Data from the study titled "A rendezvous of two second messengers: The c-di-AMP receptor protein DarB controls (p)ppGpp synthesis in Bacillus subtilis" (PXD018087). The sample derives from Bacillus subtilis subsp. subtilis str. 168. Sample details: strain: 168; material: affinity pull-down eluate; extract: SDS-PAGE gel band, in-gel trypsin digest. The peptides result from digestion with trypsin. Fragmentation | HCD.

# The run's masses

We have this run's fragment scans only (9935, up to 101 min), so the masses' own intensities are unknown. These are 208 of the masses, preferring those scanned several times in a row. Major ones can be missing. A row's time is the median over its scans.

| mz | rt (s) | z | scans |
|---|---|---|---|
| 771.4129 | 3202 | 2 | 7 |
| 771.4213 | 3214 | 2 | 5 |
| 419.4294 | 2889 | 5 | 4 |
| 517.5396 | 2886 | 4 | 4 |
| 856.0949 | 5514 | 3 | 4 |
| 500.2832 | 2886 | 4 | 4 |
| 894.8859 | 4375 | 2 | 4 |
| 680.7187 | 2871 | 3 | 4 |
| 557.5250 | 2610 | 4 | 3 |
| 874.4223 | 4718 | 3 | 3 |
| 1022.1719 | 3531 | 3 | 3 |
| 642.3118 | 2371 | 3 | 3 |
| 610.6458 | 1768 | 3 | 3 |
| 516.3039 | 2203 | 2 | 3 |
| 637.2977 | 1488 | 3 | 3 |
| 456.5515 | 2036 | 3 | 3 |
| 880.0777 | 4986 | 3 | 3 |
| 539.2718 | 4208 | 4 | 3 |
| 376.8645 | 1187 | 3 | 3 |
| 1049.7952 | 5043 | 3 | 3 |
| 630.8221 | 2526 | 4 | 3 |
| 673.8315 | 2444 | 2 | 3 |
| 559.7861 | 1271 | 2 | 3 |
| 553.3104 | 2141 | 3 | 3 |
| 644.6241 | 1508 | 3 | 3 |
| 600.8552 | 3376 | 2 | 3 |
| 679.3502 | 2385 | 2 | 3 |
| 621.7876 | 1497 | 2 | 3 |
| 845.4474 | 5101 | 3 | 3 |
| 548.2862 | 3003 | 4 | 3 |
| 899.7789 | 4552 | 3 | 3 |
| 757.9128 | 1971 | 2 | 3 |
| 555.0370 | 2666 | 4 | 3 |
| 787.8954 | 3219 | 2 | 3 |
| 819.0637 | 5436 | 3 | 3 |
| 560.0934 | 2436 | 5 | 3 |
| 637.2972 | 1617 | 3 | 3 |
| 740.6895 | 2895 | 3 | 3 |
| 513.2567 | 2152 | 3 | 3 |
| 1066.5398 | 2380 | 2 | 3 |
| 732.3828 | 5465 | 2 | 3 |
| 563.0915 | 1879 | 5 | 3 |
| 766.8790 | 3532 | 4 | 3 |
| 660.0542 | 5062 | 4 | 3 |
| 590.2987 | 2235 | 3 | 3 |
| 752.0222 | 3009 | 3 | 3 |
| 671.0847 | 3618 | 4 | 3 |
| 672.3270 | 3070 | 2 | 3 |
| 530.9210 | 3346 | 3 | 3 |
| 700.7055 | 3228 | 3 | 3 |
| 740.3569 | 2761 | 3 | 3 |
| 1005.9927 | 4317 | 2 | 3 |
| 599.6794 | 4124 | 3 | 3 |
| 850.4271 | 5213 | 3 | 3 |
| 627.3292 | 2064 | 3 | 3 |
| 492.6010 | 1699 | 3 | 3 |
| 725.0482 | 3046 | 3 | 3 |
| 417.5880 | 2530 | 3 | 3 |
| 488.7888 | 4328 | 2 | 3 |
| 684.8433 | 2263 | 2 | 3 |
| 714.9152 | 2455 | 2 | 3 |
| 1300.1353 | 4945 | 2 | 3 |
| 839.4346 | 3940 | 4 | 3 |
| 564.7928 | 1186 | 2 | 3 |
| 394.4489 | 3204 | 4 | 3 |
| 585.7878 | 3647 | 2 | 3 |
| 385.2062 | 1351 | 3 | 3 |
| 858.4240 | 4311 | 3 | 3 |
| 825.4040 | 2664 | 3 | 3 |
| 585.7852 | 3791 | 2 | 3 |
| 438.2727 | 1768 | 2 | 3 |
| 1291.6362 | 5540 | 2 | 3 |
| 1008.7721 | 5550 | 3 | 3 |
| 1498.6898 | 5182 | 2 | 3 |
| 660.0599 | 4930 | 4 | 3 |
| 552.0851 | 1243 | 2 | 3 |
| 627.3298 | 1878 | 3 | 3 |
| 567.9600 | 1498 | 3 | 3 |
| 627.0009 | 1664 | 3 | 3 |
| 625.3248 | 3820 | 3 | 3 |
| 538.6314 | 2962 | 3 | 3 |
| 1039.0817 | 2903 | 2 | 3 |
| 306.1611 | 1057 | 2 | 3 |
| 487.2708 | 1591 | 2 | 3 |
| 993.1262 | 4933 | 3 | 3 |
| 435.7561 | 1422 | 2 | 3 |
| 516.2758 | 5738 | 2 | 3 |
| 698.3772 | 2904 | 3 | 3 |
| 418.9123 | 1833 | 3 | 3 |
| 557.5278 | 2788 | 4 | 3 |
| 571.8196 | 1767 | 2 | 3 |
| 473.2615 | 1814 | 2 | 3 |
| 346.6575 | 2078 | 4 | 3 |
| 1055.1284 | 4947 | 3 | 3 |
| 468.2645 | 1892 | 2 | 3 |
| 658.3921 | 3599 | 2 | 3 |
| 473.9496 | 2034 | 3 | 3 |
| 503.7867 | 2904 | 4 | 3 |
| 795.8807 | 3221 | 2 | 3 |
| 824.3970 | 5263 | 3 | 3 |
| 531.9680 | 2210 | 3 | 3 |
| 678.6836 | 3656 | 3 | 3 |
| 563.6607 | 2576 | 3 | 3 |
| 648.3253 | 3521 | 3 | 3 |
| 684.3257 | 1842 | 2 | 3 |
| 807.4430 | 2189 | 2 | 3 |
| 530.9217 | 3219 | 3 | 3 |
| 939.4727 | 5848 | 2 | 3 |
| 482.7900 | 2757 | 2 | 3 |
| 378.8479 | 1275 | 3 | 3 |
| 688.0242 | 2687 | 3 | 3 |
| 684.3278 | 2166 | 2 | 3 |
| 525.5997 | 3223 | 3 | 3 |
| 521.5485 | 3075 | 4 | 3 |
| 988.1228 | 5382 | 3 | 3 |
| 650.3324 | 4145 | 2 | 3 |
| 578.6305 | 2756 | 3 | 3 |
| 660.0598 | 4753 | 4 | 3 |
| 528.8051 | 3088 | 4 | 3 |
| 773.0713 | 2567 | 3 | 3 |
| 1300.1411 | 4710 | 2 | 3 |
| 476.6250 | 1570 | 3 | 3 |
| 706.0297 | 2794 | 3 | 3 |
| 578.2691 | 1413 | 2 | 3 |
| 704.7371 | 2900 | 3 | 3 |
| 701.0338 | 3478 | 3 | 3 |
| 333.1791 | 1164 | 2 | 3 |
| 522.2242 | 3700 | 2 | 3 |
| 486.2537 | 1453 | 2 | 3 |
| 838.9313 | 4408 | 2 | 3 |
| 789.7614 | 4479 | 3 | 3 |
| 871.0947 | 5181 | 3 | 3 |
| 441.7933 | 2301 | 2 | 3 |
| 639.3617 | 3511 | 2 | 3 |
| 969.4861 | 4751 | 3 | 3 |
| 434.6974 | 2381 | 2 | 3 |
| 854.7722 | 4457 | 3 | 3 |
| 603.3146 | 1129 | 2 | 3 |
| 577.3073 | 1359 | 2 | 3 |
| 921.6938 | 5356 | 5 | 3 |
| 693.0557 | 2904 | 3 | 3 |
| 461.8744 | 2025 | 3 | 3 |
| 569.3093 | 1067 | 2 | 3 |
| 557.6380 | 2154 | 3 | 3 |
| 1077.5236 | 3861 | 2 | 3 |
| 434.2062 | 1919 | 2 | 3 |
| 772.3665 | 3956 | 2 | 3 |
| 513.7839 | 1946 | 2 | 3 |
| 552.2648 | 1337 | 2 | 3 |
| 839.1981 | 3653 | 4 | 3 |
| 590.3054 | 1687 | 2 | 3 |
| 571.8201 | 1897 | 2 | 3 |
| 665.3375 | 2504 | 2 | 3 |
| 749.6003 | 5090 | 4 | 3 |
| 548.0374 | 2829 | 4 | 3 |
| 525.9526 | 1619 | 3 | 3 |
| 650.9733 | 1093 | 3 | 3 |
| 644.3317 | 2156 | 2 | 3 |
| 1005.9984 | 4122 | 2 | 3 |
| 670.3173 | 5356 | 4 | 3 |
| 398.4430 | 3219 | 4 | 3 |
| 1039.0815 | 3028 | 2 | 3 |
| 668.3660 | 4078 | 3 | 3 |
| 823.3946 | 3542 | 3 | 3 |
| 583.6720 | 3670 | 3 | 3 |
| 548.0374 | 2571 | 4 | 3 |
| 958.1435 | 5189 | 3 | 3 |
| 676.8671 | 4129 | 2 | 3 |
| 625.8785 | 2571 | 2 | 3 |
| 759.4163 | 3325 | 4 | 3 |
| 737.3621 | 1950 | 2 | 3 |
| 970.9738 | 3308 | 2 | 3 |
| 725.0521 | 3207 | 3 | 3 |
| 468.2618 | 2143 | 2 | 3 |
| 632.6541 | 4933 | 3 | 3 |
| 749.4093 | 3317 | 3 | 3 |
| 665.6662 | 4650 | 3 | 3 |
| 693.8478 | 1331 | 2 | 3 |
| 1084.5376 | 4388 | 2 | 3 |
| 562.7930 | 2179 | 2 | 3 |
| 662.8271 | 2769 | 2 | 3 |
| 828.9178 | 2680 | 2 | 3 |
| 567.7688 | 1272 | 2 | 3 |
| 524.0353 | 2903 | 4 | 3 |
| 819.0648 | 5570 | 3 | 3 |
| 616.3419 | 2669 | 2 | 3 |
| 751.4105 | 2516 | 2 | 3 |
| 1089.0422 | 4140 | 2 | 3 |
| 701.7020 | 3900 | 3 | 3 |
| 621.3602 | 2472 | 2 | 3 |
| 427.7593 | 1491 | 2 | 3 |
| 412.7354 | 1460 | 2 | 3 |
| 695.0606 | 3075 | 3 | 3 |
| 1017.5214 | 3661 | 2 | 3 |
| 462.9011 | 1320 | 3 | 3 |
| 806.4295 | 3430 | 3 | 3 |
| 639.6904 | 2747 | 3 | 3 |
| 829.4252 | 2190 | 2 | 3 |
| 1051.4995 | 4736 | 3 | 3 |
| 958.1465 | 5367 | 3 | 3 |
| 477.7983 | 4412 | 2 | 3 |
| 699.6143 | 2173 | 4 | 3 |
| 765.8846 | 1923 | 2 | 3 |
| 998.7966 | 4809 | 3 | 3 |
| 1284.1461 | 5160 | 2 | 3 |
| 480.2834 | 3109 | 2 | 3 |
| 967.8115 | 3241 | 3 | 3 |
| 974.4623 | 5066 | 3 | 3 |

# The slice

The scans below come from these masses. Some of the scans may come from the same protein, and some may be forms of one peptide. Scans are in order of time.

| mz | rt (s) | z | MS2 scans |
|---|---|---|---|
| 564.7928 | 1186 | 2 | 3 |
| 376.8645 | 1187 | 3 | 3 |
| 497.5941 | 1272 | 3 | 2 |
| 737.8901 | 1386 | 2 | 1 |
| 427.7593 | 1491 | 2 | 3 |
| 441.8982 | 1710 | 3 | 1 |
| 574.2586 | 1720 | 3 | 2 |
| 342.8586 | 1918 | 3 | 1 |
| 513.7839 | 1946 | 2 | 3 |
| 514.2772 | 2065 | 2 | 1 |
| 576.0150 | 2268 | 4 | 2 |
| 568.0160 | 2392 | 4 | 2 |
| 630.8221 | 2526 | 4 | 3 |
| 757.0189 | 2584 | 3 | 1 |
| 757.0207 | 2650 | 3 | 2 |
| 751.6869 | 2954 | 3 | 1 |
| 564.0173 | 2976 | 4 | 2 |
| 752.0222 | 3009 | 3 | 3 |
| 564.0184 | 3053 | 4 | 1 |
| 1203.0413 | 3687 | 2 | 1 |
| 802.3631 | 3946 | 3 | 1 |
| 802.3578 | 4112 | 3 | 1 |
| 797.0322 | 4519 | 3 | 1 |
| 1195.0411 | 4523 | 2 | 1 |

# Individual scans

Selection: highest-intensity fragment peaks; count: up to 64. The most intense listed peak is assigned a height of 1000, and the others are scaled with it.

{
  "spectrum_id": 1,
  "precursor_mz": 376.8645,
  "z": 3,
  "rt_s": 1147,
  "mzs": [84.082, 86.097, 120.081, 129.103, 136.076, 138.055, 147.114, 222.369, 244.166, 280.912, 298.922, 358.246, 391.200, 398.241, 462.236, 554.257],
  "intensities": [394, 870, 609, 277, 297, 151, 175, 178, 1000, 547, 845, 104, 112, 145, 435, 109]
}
Candidate sequences:
1. FKDYIAM[Oxidation]PK - confident, 99%
Source protein: GTP pyrophosphokinase (relA, O54408)
Ion assignments: 147.114 y1, 244.166 y2, 462.236 y4, 391.200 b3, 554.257 b4, 129.103 y1-H2O, 398.241 y4-CH4SO, 84.082 imm K-NH3, 86.097 imm L/I, 120.081 imm F, 136.076 imm Y

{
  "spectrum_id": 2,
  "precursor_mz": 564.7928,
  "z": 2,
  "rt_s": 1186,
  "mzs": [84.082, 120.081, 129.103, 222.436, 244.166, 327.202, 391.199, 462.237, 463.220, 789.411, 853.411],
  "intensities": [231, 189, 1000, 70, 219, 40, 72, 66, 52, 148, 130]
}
Same neutral mass as scan 1, in a different charge state. The peaks in common include that scan's b3, y2 and y4.
Candidate sequences:
1. FKDYIAM[Oxidation]PK - confident, 99%
Source protein: GTP pyrophosphokinase (relA, O54408)
Ion assignments: 244.166 y2, 462.237 y4, 853.411 y7, 391.199 b3, 129.103 y1-H2O, 327.202 y3-CH4SO, 789.411 y7-CH4SO, 463.220 internal DYIA, 84.082 imm K-NH3, 120.081 imm F

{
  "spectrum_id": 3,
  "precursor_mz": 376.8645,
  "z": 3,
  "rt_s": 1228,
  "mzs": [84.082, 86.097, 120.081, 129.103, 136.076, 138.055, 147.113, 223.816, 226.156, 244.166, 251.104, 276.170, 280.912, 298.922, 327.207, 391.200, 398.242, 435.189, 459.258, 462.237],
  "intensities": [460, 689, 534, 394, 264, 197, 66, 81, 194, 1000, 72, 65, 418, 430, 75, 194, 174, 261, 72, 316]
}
Same precursor as scan 1. Shared peaks include scan 1's b3, y1, y2 and y4.
Candidate sequences:
1. FKDYIAM[Oxidation]PK - confident, 99%
Source protein: GTP pyrophosphokinase (relA, O54408)
Ion assignments: 147.113 y1, 244.166 y2, 462.237 y4, 276.170 b2, 391.200 b3, 129.103 y1-H2O, 226.156 y2-H2O, 398.242 y4-CH4SO, 84.082 imm K-NH3, 86.097 imm L/I, 120.081 imm F, 136.076 imm Y

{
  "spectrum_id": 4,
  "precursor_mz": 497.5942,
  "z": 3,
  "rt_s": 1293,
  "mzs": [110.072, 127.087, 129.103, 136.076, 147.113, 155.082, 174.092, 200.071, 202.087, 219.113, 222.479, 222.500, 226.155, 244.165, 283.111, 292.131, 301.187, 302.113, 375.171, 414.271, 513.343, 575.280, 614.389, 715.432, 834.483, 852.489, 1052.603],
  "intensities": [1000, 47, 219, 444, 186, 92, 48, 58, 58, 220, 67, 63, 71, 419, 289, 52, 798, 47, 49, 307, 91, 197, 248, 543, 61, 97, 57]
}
Candidate sequences:
1. M[Oxidation]YQSLHTTVIGPK - confident, 99%
Source protein: GTP pyrophosphokinase (relA, O54408)
Ion assignments: 147.113 y1, 244.165 y2, 301.187 y3, 414.271 y4, 513.343 y5, 614.389 y6, 715.432 y7, 852.489 y8, 1052.603 y10, 129.103 y1-H2O, 226.155 y2-H2O, 834.483 y8-H2O, 575.280 b5-CH4SO, 283.111 a2, 127.087 internal GP-CO, 155.082 internal GP, 292.131 internal YQ, 110.072 imm H, 136.076 imm Y

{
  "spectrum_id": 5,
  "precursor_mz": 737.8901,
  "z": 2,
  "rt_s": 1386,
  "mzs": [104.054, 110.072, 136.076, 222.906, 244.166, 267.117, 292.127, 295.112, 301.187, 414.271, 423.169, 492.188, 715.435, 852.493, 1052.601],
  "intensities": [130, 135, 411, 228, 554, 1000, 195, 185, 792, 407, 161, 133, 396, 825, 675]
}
Relative to scan 4, this peptide measures about 16.00 Da lighter. Recurring here: that scan's y2, y3, y4, y7, y8 and y10.
Candidate sequences:
1. MYQSLHTTVIGPK - confident, 99%
Source protein: GTP pyrophosphokinase (relA, O54408)
Ion assignments: 244.166 y2, 301.187 y3, 414.271 y4, 715.435 y7, 852.493 y8, 1052.601 y10, 295.112 b2, 423.169 b3, 492.188 b4-H2O, 267.117 a2, 292.127 internal YQ, 104.054 imm M, 110.072 imm H, 136.076 imm Y

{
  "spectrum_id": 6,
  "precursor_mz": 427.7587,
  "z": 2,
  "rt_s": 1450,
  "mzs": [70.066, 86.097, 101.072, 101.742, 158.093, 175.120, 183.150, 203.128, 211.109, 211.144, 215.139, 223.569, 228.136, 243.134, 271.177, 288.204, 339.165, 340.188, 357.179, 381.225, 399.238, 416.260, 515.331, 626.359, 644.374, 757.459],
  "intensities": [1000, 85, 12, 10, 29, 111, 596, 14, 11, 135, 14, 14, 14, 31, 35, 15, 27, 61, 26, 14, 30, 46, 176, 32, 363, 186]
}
Candidate sequences:
1. PLEVQIR - confident, 99%
Source protein: GTP pyrophosphokinase (relA, O54408)
Ion assignments: 175.120 y1, 288.204 y2, 416.260 y3, 515.331 y4, 644.374 y5, 757.459 y6, 211.144 b2, 340.188 b3, 158.093 y1-NH3, 271.177 y2-NH3, 399.238 y3-NH3, 626.359 y5-H2O, 183.150 a2, 215.139 internal LE-CO, 228.136 internal VQ, 243.134 internal LE, 339.165 internal EVQ-H2O, 357.179 internal EVQ, 70.066 imm P, 86.097 imm L/I, 101.072 imm Q

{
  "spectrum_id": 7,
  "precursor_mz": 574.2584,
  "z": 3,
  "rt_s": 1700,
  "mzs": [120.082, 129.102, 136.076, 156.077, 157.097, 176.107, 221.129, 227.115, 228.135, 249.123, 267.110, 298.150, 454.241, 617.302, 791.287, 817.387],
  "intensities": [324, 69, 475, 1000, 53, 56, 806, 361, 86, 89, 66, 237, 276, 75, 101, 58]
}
Candidate sequences:
1. TFEM[Oxidation]HEIAEYGVAAH - confident, 98%
Source protein: GTP pyrophosphokinase (relA, O54408)
Ion assignments: 156.077 y1, 227.115 y2, 298.150 y3, 454.241 y5, 617.302 y6, 817.387 y8, 249.123 b2, 791.287 b6, 221.129 a2, 129.102 internal GV-CO, 157.097 internal GV, 228.135 internal GVA, 267.110 internal HE, 120.082 imm F, 136.076 imm Y

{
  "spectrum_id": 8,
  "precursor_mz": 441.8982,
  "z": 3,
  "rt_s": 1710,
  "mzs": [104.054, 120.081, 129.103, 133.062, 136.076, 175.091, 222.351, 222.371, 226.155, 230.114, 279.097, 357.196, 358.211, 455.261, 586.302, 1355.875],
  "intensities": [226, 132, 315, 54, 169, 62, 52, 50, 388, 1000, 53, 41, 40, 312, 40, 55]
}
Candidate sequences:
1. FKDYIAMPKPN - confident, 99%
Source protein: GTP pyrophosphokinase (relA, O54408)
Ion assignments: 133.062 y1, 230.114 y2, 358.211 y3, 455.261 y4, 586.302 y5, 226.155 internal PK, 279.097 internal DY, 357.196 internal MPK, 104.054 imm M, 120.081 imm F, 136.076 imm Y

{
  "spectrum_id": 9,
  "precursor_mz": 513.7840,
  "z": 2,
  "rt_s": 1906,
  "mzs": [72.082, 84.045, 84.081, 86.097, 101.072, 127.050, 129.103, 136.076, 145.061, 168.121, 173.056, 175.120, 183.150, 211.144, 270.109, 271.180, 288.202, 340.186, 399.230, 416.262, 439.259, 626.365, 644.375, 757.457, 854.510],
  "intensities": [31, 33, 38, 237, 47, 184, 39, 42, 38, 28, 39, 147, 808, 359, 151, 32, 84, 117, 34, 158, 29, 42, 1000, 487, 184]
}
Compared with scan 6, this peptide measures about 172.05 Da heavier. Shared peaks include that scan's y1, y2, y3, y5 and y6.
Candidate sequences:
1. GDPLEVQIR - confident, 99%
Source protein: GTP pyrophosphokinase (relA, O54408)
Ion assignments: 175.120 y1, 288.202 y2, 416.262 y3, 644.375 y5, 757.457 y6, 854.510 y7, 173.056 b2, 270.109 b3, 271.180 y2-NH3, 626.365 y5-H2O, 145.061 a2, 183.150 internal PL-CO, 211.144 internal PL, 340.186 internal PLE, 72.082 imm V, 84.045 imm E-H2O, 86.097 imm L/I, 101.072 imm Q

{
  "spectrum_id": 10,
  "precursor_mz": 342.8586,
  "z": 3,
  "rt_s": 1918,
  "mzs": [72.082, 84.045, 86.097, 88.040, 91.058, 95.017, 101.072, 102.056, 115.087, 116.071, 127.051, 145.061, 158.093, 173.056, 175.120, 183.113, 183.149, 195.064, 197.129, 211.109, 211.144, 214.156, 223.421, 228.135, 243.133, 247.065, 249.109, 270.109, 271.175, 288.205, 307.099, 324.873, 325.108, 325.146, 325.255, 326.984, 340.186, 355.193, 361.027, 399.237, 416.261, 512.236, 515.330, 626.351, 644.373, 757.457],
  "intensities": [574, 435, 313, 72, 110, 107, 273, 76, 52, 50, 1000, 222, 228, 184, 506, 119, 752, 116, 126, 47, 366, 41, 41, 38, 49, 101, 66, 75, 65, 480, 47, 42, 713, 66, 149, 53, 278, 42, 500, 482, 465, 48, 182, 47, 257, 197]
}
Same neutral mass as scan 9, at another charge and at about the same time. Recurring here: that scan's b2, b3, y1, y2, y3, y5 and y6.
Candidate sequences:
1. GDPLEVQIR - confident, 99%
Source protein: GTP pyrophosphokinase (relA, O54408)
Ion assignments: 175.120 y1, 288.205 y2, 416.261 y3, 515.330 y4, 644.373 y5, 757.457 y6, 173.056 b2, 270.109 b3, 512.236 b5, 158.093 y1-NH3, 271.175 y2-NH3, 399.237 y3-NH3, 145.061 a2, 183.149 internal PL-CO, 211.144 internal PL, 228.135 internal VQ, 243.133 internal LE, 340.186 internal PLE, 72.082 imm V, 84.045 imm E-H2O, 86.097 imm L/I, 88.040 imm D, 101.072 imm Q, 102.056 imm E

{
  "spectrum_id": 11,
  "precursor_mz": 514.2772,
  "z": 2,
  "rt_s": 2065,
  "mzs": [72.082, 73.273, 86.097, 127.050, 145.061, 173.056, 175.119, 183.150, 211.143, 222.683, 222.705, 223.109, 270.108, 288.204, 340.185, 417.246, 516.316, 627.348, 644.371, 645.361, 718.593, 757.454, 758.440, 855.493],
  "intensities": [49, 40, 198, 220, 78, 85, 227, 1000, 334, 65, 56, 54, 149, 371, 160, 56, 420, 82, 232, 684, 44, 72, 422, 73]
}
Relative to scan 10, this peptide measures about 0.99 Da heavier. Shared peaks include that scan's b2, b3, y1 and y2. Moved by the same mass: scan 10's y3 to 417.246, y4 to 516.316, y5 to 645.361, y6 to 758.440.
Candidate sequences:
1. GDPLEVQ[Deamidated]IR - confident, 99%
Source protein: GTP pyrophosphokinase (relA, O54408)
Ion assignments: 175.119 y1, 288.204 y2, 417.246 y3, 516.316 y4, 645.361 y5, 758.440 y6, 855.493 y7, 173.056 b2, 270.108 b3, 627.348 y5-H2O, 145.061 a2, 183.150 internal PL-CO, 211.143 internal PL, 340.185 internal PLE, 72.082 imm V, 86.097 imm L/I

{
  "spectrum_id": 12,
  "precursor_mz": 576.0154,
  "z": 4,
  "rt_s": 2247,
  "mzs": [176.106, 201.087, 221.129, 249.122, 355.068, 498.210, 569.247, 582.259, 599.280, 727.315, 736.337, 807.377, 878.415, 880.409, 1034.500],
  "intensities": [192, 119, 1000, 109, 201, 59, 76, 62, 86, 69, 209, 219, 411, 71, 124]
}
Candidate sequences:
1. TFEM[Oxidation]HEIAEYGVAAHW[Dioxidation]AYK - doubtful, 35%
Source protein: GTP pyrophosphokinase (relA, O54408), if the peptide is right
Ion assignments: 599.280 y4, 736.337 y5, 807.377 y6, 878.415 y7, 1034.500 y9, 249.122 b2, 582.259 y4-NH3, 880.409 y15-NH3²⁺, 221.129 a2, 201.087 internal AE, 498.210 internal AAHW[Dioxidation]

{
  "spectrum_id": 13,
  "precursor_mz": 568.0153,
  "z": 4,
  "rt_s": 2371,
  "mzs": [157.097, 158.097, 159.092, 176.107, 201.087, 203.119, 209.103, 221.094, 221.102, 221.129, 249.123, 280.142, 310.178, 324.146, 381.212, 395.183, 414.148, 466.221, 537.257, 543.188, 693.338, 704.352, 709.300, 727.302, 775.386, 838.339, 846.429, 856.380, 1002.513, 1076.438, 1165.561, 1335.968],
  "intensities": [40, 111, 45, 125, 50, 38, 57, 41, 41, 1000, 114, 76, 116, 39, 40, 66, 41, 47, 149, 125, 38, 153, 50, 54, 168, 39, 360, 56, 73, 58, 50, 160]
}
Compared with scan 7, this peptide measures about 548.28 Da heavier. Recurring here: that scan's b2. Moved by the same mass: scan 7's y1 to 704.352 (y5 here), y2 to 775.386 (y6 here), y3 to 846.429 (y7 here), y5 to 1002.513 (y9 here), y6 to 1165.561 (y10 here).
Candidate sequences:
1. TFEM[Oxidation]HEIAEYGVAAHWAYK - fairly confident, 90%
Source protein: GTP pyrophosphokinase (relA, O54408)
Ion assignments: 310.178 y2, 381.212 y3, 704.352 y5, 775.386 y6, 846.429 y7, 1002.513 y9, 1165.561 y10, 249.123 b2, 727.302 b6-CH4SO, 221.129 a2, 157.097 internal GV, 201.087 internal AE, 209.103 internal AH, 221.094 internal YG, 280.142 internal AAH, 324.146 internal HW, 395.183 internal AHW, 466.221 internal AAHW, 543.188 internal EM[Oxidation]HE, 159.092 imm W

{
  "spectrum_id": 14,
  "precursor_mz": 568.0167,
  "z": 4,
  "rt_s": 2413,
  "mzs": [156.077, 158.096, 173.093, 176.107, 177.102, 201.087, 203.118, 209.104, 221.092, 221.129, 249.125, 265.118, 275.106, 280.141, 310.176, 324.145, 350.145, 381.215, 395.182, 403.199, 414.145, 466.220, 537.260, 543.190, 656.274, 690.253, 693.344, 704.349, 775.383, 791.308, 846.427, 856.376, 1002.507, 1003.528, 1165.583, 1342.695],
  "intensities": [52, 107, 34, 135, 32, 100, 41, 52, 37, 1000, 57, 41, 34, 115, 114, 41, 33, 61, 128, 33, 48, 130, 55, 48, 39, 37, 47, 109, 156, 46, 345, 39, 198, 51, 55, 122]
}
The same precursor as scan 13. Recurring here: that scan's b2, y2, y3, y5, y6, y7, y9 and y10.
Candidate sequences:
1. TFEM[Oxidation]HEIAEYGVAAHWAYK - confident, 98%
Source protein: GTP pyrophosphokinase (relA, O54408)
Ion assignments: 310.176 y2, 381.215 y3, 704.349 y5, 775.383 y6, 846.427 y7, 1002.507 y9, 1165.583 y10, 249.125 b2, 791.308 b6, 221.129 a2, 173.093 internal AE-CO, 201.087 internal AE, 209.104 internal AH, 221.092 internal YG, 280.141 internal AAH, 324.145 internal HW, 395.182 internal AHW, 414.145 internal EM[Oxidation]H, 466.220 internal AAHW, 543.190 internal EM[Oxidation]HE

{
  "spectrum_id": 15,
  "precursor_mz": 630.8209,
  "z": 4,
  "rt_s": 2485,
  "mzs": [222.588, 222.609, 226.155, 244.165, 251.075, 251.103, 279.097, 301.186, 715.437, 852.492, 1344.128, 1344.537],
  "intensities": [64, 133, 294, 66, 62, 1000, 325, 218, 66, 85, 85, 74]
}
Candidate sequences:
1. DYIAM[Oxidation]PKPNMYQSLHTTVIGPK - doubtful, 30%
2. DYIAMPKPNM[Oxidation]YQSLHTTVIGPK - doubtful, 30%
Too few site-determining ions to place the modification firmly.
Source protein: GTP pyrophosphokinase (relA, O54408), if the peptide is right
Ion assignments for the first candidate: 244.165 y2, 301.186 y3, 715.437 y7, 852.492 y8, 279.097 b2, 226.155 y2-H2O, 251.103 a2

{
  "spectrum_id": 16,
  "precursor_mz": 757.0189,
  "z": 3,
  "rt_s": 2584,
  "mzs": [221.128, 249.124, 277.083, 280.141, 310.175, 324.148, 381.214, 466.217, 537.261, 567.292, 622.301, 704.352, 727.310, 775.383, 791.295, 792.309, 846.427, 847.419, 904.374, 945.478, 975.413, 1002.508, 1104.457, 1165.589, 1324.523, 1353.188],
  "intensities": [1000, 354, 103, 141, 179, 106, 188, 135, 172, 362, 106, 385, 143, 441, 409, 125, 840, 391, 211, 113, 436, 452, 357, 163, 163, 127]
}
The same neutral mass as scan 13, in a different charge state, but 4 min later. Recurring here: scan 13's b2, y2, y3, y5, y6, y7 and y9.
Candidate sequences:
1. TFEM[Oxidation]HEIAEYGVAAHWAYK - confident, 98%
Source protein: GTP pyrophosphokinase (relA, O54408)
Ion assignments: 310.175 y2, 381.214 y3, 567.292 y4, 704.352 y5, 775.383 y6, 846.427 y7, 945.478 y8, 1002.508 y9, 1165.589 y10, 249.124 b2, 791.295 b6, 904.374 b7, 975.413 b8, 1104.457 b9, 1324.523 b11, 221.128 a2, 277.083 internal EM[Oxidation], 280.141 internal AAH, 466.217 internal AAHW

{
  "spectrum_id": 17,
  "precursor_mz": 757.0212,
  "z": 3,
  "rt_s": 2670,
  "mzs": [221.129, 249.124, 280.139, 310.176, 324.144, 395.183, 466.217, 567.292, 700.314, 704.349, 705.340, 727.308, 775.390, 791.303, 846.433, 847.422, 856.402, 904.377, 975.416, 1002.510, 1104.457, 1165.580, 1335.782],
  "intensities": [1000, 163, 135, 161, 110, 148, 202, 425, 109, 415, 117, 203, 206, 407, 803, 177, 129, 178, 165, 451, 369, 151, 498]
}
Same neutral mass as scan 14, in a different charge state, but 4 min later. The peaks in common include that scan's b2, b6, y2, y5, y6, y7, y9 and y10.
Candidate sequences:
1. TFEM[Oxidation]HEIAEYGVAAHWAYK - confident, 98%
Source protein: GTP pyrophosphokinase (relA, O54408)
Ion assignments: 310.176 y2, 567.292 y4, 704.349 y5, 775.390 y6, 846.433 y7, 1002.510 y9, 1165.580 y10, 249.124 b2, 791.303 b6, 904.377 b7, 975.416 b8, 1104.457 b9, 727.308 b6-CH4SO, 221.129 a2, 280.139 internal AAH, 324.144 internal HW, 395.183 internal AHW, 466.217 internal AAHW

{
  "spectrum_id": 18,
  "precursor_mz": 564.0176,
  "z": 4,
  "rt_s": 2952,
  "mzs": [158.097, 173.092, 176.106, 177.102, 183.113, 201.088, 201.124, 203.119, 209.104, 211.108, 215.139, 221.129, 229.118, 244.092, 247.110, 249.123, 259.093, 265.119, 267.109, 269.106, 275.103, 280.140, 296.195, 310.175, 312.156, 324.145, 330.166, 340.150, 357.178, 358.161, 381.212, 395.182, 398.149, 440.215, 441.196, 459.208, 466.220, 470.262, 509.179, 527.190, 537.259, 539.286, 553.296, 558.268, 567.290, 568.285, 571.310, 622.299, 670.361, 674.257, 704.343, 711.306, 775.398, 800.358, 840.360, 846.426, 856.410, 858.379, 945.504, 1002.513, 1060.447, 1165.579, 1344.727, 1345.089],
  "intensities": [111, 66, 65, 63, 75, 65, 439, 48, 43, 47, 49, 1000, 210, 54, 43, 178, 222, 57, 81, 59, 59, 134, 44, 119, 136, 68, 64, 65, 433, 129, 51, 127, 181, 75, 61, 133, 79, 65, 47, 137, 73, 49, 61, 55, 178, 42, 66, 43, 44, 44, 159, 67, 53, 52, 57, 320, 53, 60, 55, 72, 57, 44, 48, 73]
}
Relative to scan 13, this peptide measures about 15.99 Da lighter. Recurring here: that scan's b2, y2, y3, y5, y6, y7, y9 and y10.
Candidate sequences:
1. TFEMHEIAEYGVAAHWAYK - confident, 99%
Source protein: GTP pyrophosphokinase (relA, O54408)
Ion assignments: 310.175 y2, 381.212 y3, 567.290 y4, 704.343 y5, 775.398 y6, 846.426 y7, 945.504 y8, 1002.513 y9, 1165.579 y10, 249.123 b2, 221.129 a2, 280.140 internal AAH, 395.182 internal AHW, 398.149 internal EMH, 466.220 internal AAHW, 527.190 internal EMHE

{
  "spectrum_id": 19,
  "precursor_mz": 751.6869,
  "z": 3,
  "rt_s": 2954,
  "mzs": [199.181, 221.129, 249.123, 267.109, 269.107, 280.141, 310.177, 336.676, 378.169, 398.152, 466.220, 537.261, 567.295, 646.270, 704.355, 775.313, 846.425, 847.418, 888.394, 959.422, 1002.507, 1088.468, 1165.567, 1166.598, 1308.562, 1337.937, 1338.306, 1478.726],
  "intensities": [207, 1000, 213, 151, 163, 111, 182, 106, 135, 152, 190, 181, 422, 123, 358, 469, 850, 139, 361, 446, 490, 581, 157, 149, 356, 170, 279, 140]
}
The same neutral mass as scan 18, in a different charge state and at about the same time. Recurring here: that scan's b2, y2, y4, y5, y7, y9 and y10.
Candidate sequences:
1. TFEMHEIAEYGVAAHWAYK - confident, 99%
Source protein: GTP pyrophosphokinase (relA, O54408)
Ion assignments: 310.177 y2, 567.295 y4, 704.355 y5, 846.425 y7, 1002.507 y9, 1165.567 y10, 1478.726 y13, 249.123 b2, 378.169 b3, 646.270 b5, 775.313 b6, 888.394 b7, 959.422 b8, 1088.468 b9, 1308.562 b11, 221.129 a2, 267.109 internal HE, 269.107 internal MH, 280.141 internal AAH, 398.152 internal EMH, 466.220 internal AAHW

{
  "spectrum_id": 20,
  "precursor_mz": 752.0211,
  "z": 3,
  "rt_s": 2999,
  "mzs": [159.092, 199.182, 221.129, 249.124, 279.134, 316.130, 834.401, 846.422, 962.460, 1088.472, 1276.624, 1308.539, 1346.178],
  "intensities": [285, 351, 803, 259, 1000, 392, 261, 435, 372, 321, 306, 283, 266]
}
Candidate sequences:
1. TFEMHEIAEYGVAAHWAYK isolated at M+1 - tentative, 60%
Source protein: GTP pyrophosphokinase (relA, O54408), if the peptide is right
Ion assignments: 846.422 y7, 249.124 b2, 1088.472 b9, 1308.539 b11, 1276.624 y11-H2O, 221.129 a2, 159.092 imm W

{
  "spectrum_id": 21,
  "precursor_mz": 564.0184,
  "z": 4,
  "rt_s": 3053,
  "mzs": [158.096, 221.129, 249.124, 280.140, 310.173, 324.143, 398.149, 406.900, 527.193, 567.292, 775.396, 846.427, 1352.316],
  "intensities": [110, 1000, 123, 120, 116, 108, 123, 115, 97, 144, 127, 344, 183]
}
The same precursor as scan 18, but 2 min later. Shared peaks include that scan's b2, y2, y4, y6 and y7.
Candidate sequences:
1. TFEMHEIAEYGVAAHWAYK - fairly confident, 90%
Source protein: GTP pyrophosphokinase (relA, O54408)
Ion assignments: 310.173 y2, 567.292 y4, 775.396 y6, 846.427 y7, 249.124 b2, 221.129 a2, 280.140 internal AAH, 324.143 internal HW, 398.149 internal EMH, 527.193 internal EMHE

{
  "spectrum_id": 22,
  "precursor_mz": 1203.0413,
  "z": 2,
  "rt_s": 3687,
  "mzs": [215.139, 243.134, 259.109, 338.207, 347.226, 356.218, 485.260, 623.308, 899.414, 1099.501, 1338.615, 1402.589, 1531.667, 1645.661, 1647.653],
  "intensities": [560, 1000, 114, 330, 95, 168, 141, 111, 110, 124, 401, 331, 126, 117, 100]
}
Candidate sequences:
1. EILEFQNESTDAEEFM[Oxidation]ESLK - confident, 99%
Source protein: GTP pyrophosphokinase (relA, O54408)
Ion assignments: 347.226 y3, 623.308 y5, 899.414 y7, 1099.501 y9, 1402.589 y12, 1531.667 y13, 1645.661 y14, 243.134 b2, 356.218 b3, 485.260 b4, 1338.615 y12-CH4SO, 338.207 b3-H2O, 215.139 a2

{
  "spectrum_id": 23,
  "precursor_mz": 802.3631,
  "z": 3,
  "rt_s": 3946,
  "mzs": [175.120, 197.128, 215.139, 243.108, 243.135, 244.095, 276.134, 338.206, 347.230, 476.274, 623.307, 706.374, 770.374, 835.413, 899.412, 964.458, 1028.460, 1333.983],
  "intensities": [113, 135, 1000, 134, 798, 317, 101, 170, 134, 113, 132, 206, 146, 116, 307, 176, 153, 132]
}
Same neutral mass as scan 22, in a different charge state, but 4 min later. The peaks in common include scan 22's b2, y3, y5 and y7.
Candidate sequences:
1. EILEFQNESTDAEEFM[Oxidation]ESLK - fairly confident, 90%
Source protein: GTP pyrophosphokinase (relA, O54408)
Ion assignments: 347.230 y3, 476.274 y4, 623.307 y5, 770.374 y6, 899.412 y7, 1028.460 y8, 243.135 b2, 706.374 y6-CH4SO, 964.458 y8-CH4SO, 338.206 b3-H2O, 215.139 a2, 243.108 internal QN, 244.095 internal NE, 276.134 internal FQ

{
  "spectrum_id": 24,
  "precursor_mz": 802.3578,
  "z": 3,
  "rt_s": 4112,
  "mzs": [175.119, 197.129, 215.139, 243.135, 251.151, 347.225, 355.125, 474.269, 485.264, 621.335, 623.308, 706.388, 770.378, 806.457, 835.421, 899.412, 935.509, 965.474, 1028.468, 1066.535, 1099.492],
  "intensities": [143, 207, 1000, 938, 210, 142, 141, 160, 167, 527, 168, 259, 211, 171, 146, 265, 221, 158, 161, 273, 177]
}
Same precursor as scan 23, but 3 min later. Shared peaks include that scan's b2, y3, y5, y6, y7 and y8.
Candidate sequences:
1. EILEFQNESTDAEEFM[Oxidation]ESLK - fairly confident, 90%
Source protein: GTP pyrophosphokinase (relA, O54408)
Ion assignments: 347.225 y3, 623.308 y5, 770.378 y6, 899.412 y7, 1028.468 y8, 1099.492 y9, 243.135 b2, 485.264 b4, 835.421 y7-CH4SO, 215.139 a2

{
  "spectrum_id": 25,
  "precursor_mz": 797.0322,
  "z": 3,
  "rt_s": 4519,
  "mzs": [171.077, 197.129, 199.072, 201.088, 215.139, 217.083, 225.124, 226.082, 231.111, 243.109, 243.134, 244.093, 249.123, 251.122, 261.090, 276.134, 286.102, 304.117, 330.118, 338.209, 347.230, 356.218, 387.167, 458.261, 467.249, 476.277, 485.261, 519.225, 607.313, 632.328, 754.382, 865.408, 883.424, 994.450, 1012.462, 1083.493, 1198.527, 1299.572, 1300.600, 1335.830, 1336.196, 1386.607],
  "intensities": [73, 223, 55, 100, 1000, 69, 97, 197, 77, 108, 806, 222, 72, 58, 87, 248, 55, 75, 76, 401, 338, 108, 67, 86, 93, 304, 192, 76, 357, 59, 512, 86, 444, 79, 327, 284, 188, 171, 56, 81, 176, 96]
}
Against scan 24, the neutral mass is about 15.98 Da lighter. Recurring here: that scan's b2, b4 and y3. Moved by the same mass: that scan's y7 to 883.424, y9 to 1083.493.
Candidate sequences:
1. EILEFQNESTDAEEFMESLK - confident, 99%
Source protein: GTP pyrophosphokinase (relA, O54408)
Ion assignments: 347.230 y3, 476.277 y4, 607.313 y5, 754.382 y6, 883.424 y7, 1012.462 y8, 1083.493 y9, 1198.527 y10, 1299.572 y11, 1386.607 y12, 243.134 b2, 356.218 b3, 485.261 b4, 632.328 b5, 458.261 y4-H2O, 865.408 y7-H2O, 994.450 y8-H2O, 225.124 b2-H2O, 338.209 b3-H2O, 467.249 b4-H2O, 215.139 a2, 199.072 internal ES-H2O, 201.088 internal AE, 217.083 internal ES, 226.082 internal NE-H2O, 243.109 internal QN, 244.093 internal NE, 261.090 internal ME, 276.134 internal FQ

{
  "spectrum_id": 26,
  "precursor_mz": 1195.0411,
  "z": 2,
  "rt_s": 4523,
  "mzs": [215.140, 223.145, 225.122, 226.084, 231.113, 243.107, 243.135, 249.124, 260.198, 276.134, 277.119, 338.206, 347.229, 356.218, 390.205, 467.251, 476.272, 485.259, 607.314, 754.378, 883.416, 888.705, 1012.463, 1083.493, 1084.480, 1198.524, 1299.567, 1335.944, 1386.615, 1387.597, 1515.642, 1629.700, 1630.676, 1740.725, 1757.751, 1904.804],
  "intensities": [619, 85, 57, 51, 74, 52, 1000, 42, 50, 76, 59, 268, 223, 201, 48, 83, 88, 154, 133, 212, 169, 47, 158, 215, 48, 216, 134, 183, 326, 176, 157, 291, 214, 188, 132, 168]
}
The same neutral mass as scan 25, at another charge and at about the same time. Recurring here: scan 25's y5, y6, y7, y8, y9, y10, y11 and y12.
Candidate sequences:
1. EILEFQNESTDAEEFMESLK - confident, 99%
Source protein: GTP pyrophosphokinase (relA, O54408)
Ion assignments: 260.198 y2, 347.229 y3, 476.272 y4, 607.314 y5, 754.378 y6, 883.416 y7, 1012.463 y8, 1083.493 y9, 1198.524 y10, 1299.567 y11, 1386.615 y12, 1515.642 y13, 1629.700 y14, 1757.751 y15, 1904.804 y16, 243.135 b2, 356.218 b3, 485.259 b4, 1740.725 y15-NH3, 225.122 b2-H2O, 338.206 b3-H2O, 467.251 b4-H2O, 215.140 a2, 243.107 internal QN, 249.124 internal EF-CO, 276.134 internal FQ, 277.119 internal EF, 390.205 internal LEF

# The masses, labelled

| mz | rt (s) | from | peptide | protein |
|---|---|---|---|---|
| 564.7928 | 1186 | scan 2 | FKDYIAM[Oxidation]PK | relA |
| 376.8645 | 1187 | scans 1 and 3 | FKDYIAM[Oxidation]PK | relA |
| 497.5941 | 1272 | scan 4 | M[Oxidation]YQSLHTTVIGPK | relA |
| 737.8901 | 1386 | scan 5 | MYQSLHTTVIGPK | relA |
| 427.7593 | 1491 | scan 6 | PLEVQIR | relA |
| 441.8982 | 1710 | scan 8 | FKDYIAMPKPN | relA |
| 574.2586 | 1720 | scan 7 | TFEM[Oxidation]HEIAEYGVAAH | relA |
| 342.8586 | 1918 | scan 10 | GDPLEVQIR | relA |
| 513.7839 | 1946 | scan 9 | GDPLEVQIR | relA |
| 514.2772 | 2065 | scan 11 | GDPLEVQ[Deamidated]IR | relA |
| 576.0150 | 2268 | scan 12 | TFEM[Oxidation]HEIAEYGVAAHW[Dioxidation]AYK (only a guess) | relA, if the peptide is right |
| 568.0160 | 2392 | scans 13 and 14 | TFEM[Oxidation]HEIAEYGVAAHWAYK | relA |
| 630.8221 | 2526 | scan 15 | DYIAM[Oxidation]PKPNMYQSLHTTVIGPK (only a guess) | relA, if the peptide is right |
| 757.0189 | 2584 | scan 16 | TFEM[Oxidation]HEIAEYGVAAHWAYK | relA |
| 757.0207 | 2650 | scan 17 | TFEM[Oxidation]HEIAEYGVAAHWAYK | relA |
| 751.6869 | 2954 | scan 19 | TFEMHEIAEYGVAAHWAYK | relA |
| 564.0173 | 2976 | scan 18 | TFEMHEIAEYGVAAHWAYK | relA |
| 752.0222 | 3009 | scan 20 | TFEMHEIAEYGVAAHWAYK isolated at M+1 (uncertain) | relA, if the peptide is right |
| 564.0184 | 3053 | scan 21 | TFEMHEIAEYGVAAHWAYK | relA |
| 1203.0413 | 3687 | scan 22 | EILEFQNESTDAEEFM[Oxidation]ESLK | relA |
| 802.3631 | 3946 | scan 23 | EILEFQNESTDAEEFM[Oxidation]ESLK | relA |
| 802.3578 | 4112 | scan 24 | EILEFQNESTDAEEFM[Oxidation]ESLK | relA |
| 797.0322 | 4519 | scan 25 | EILEFQNESTDAEEFMESLK | relA |
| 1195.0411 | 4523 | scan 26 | EILEFQNESTDAEEFMESLK | relA |

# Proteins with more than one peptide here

- Scans 1, 2, 3, 4, 5, 6, 7, 8, 9, 10, 11, 13, 14, 16, 17, 18, 19, 21, 22, 23, 24, 25 and 26: 8 peptides of GTP pyrophosphokinase (relA, O54408). These scans cover residues 296-347 and 367-386 of its 734 residues. Scans 12, 15 and 20 may belong here too.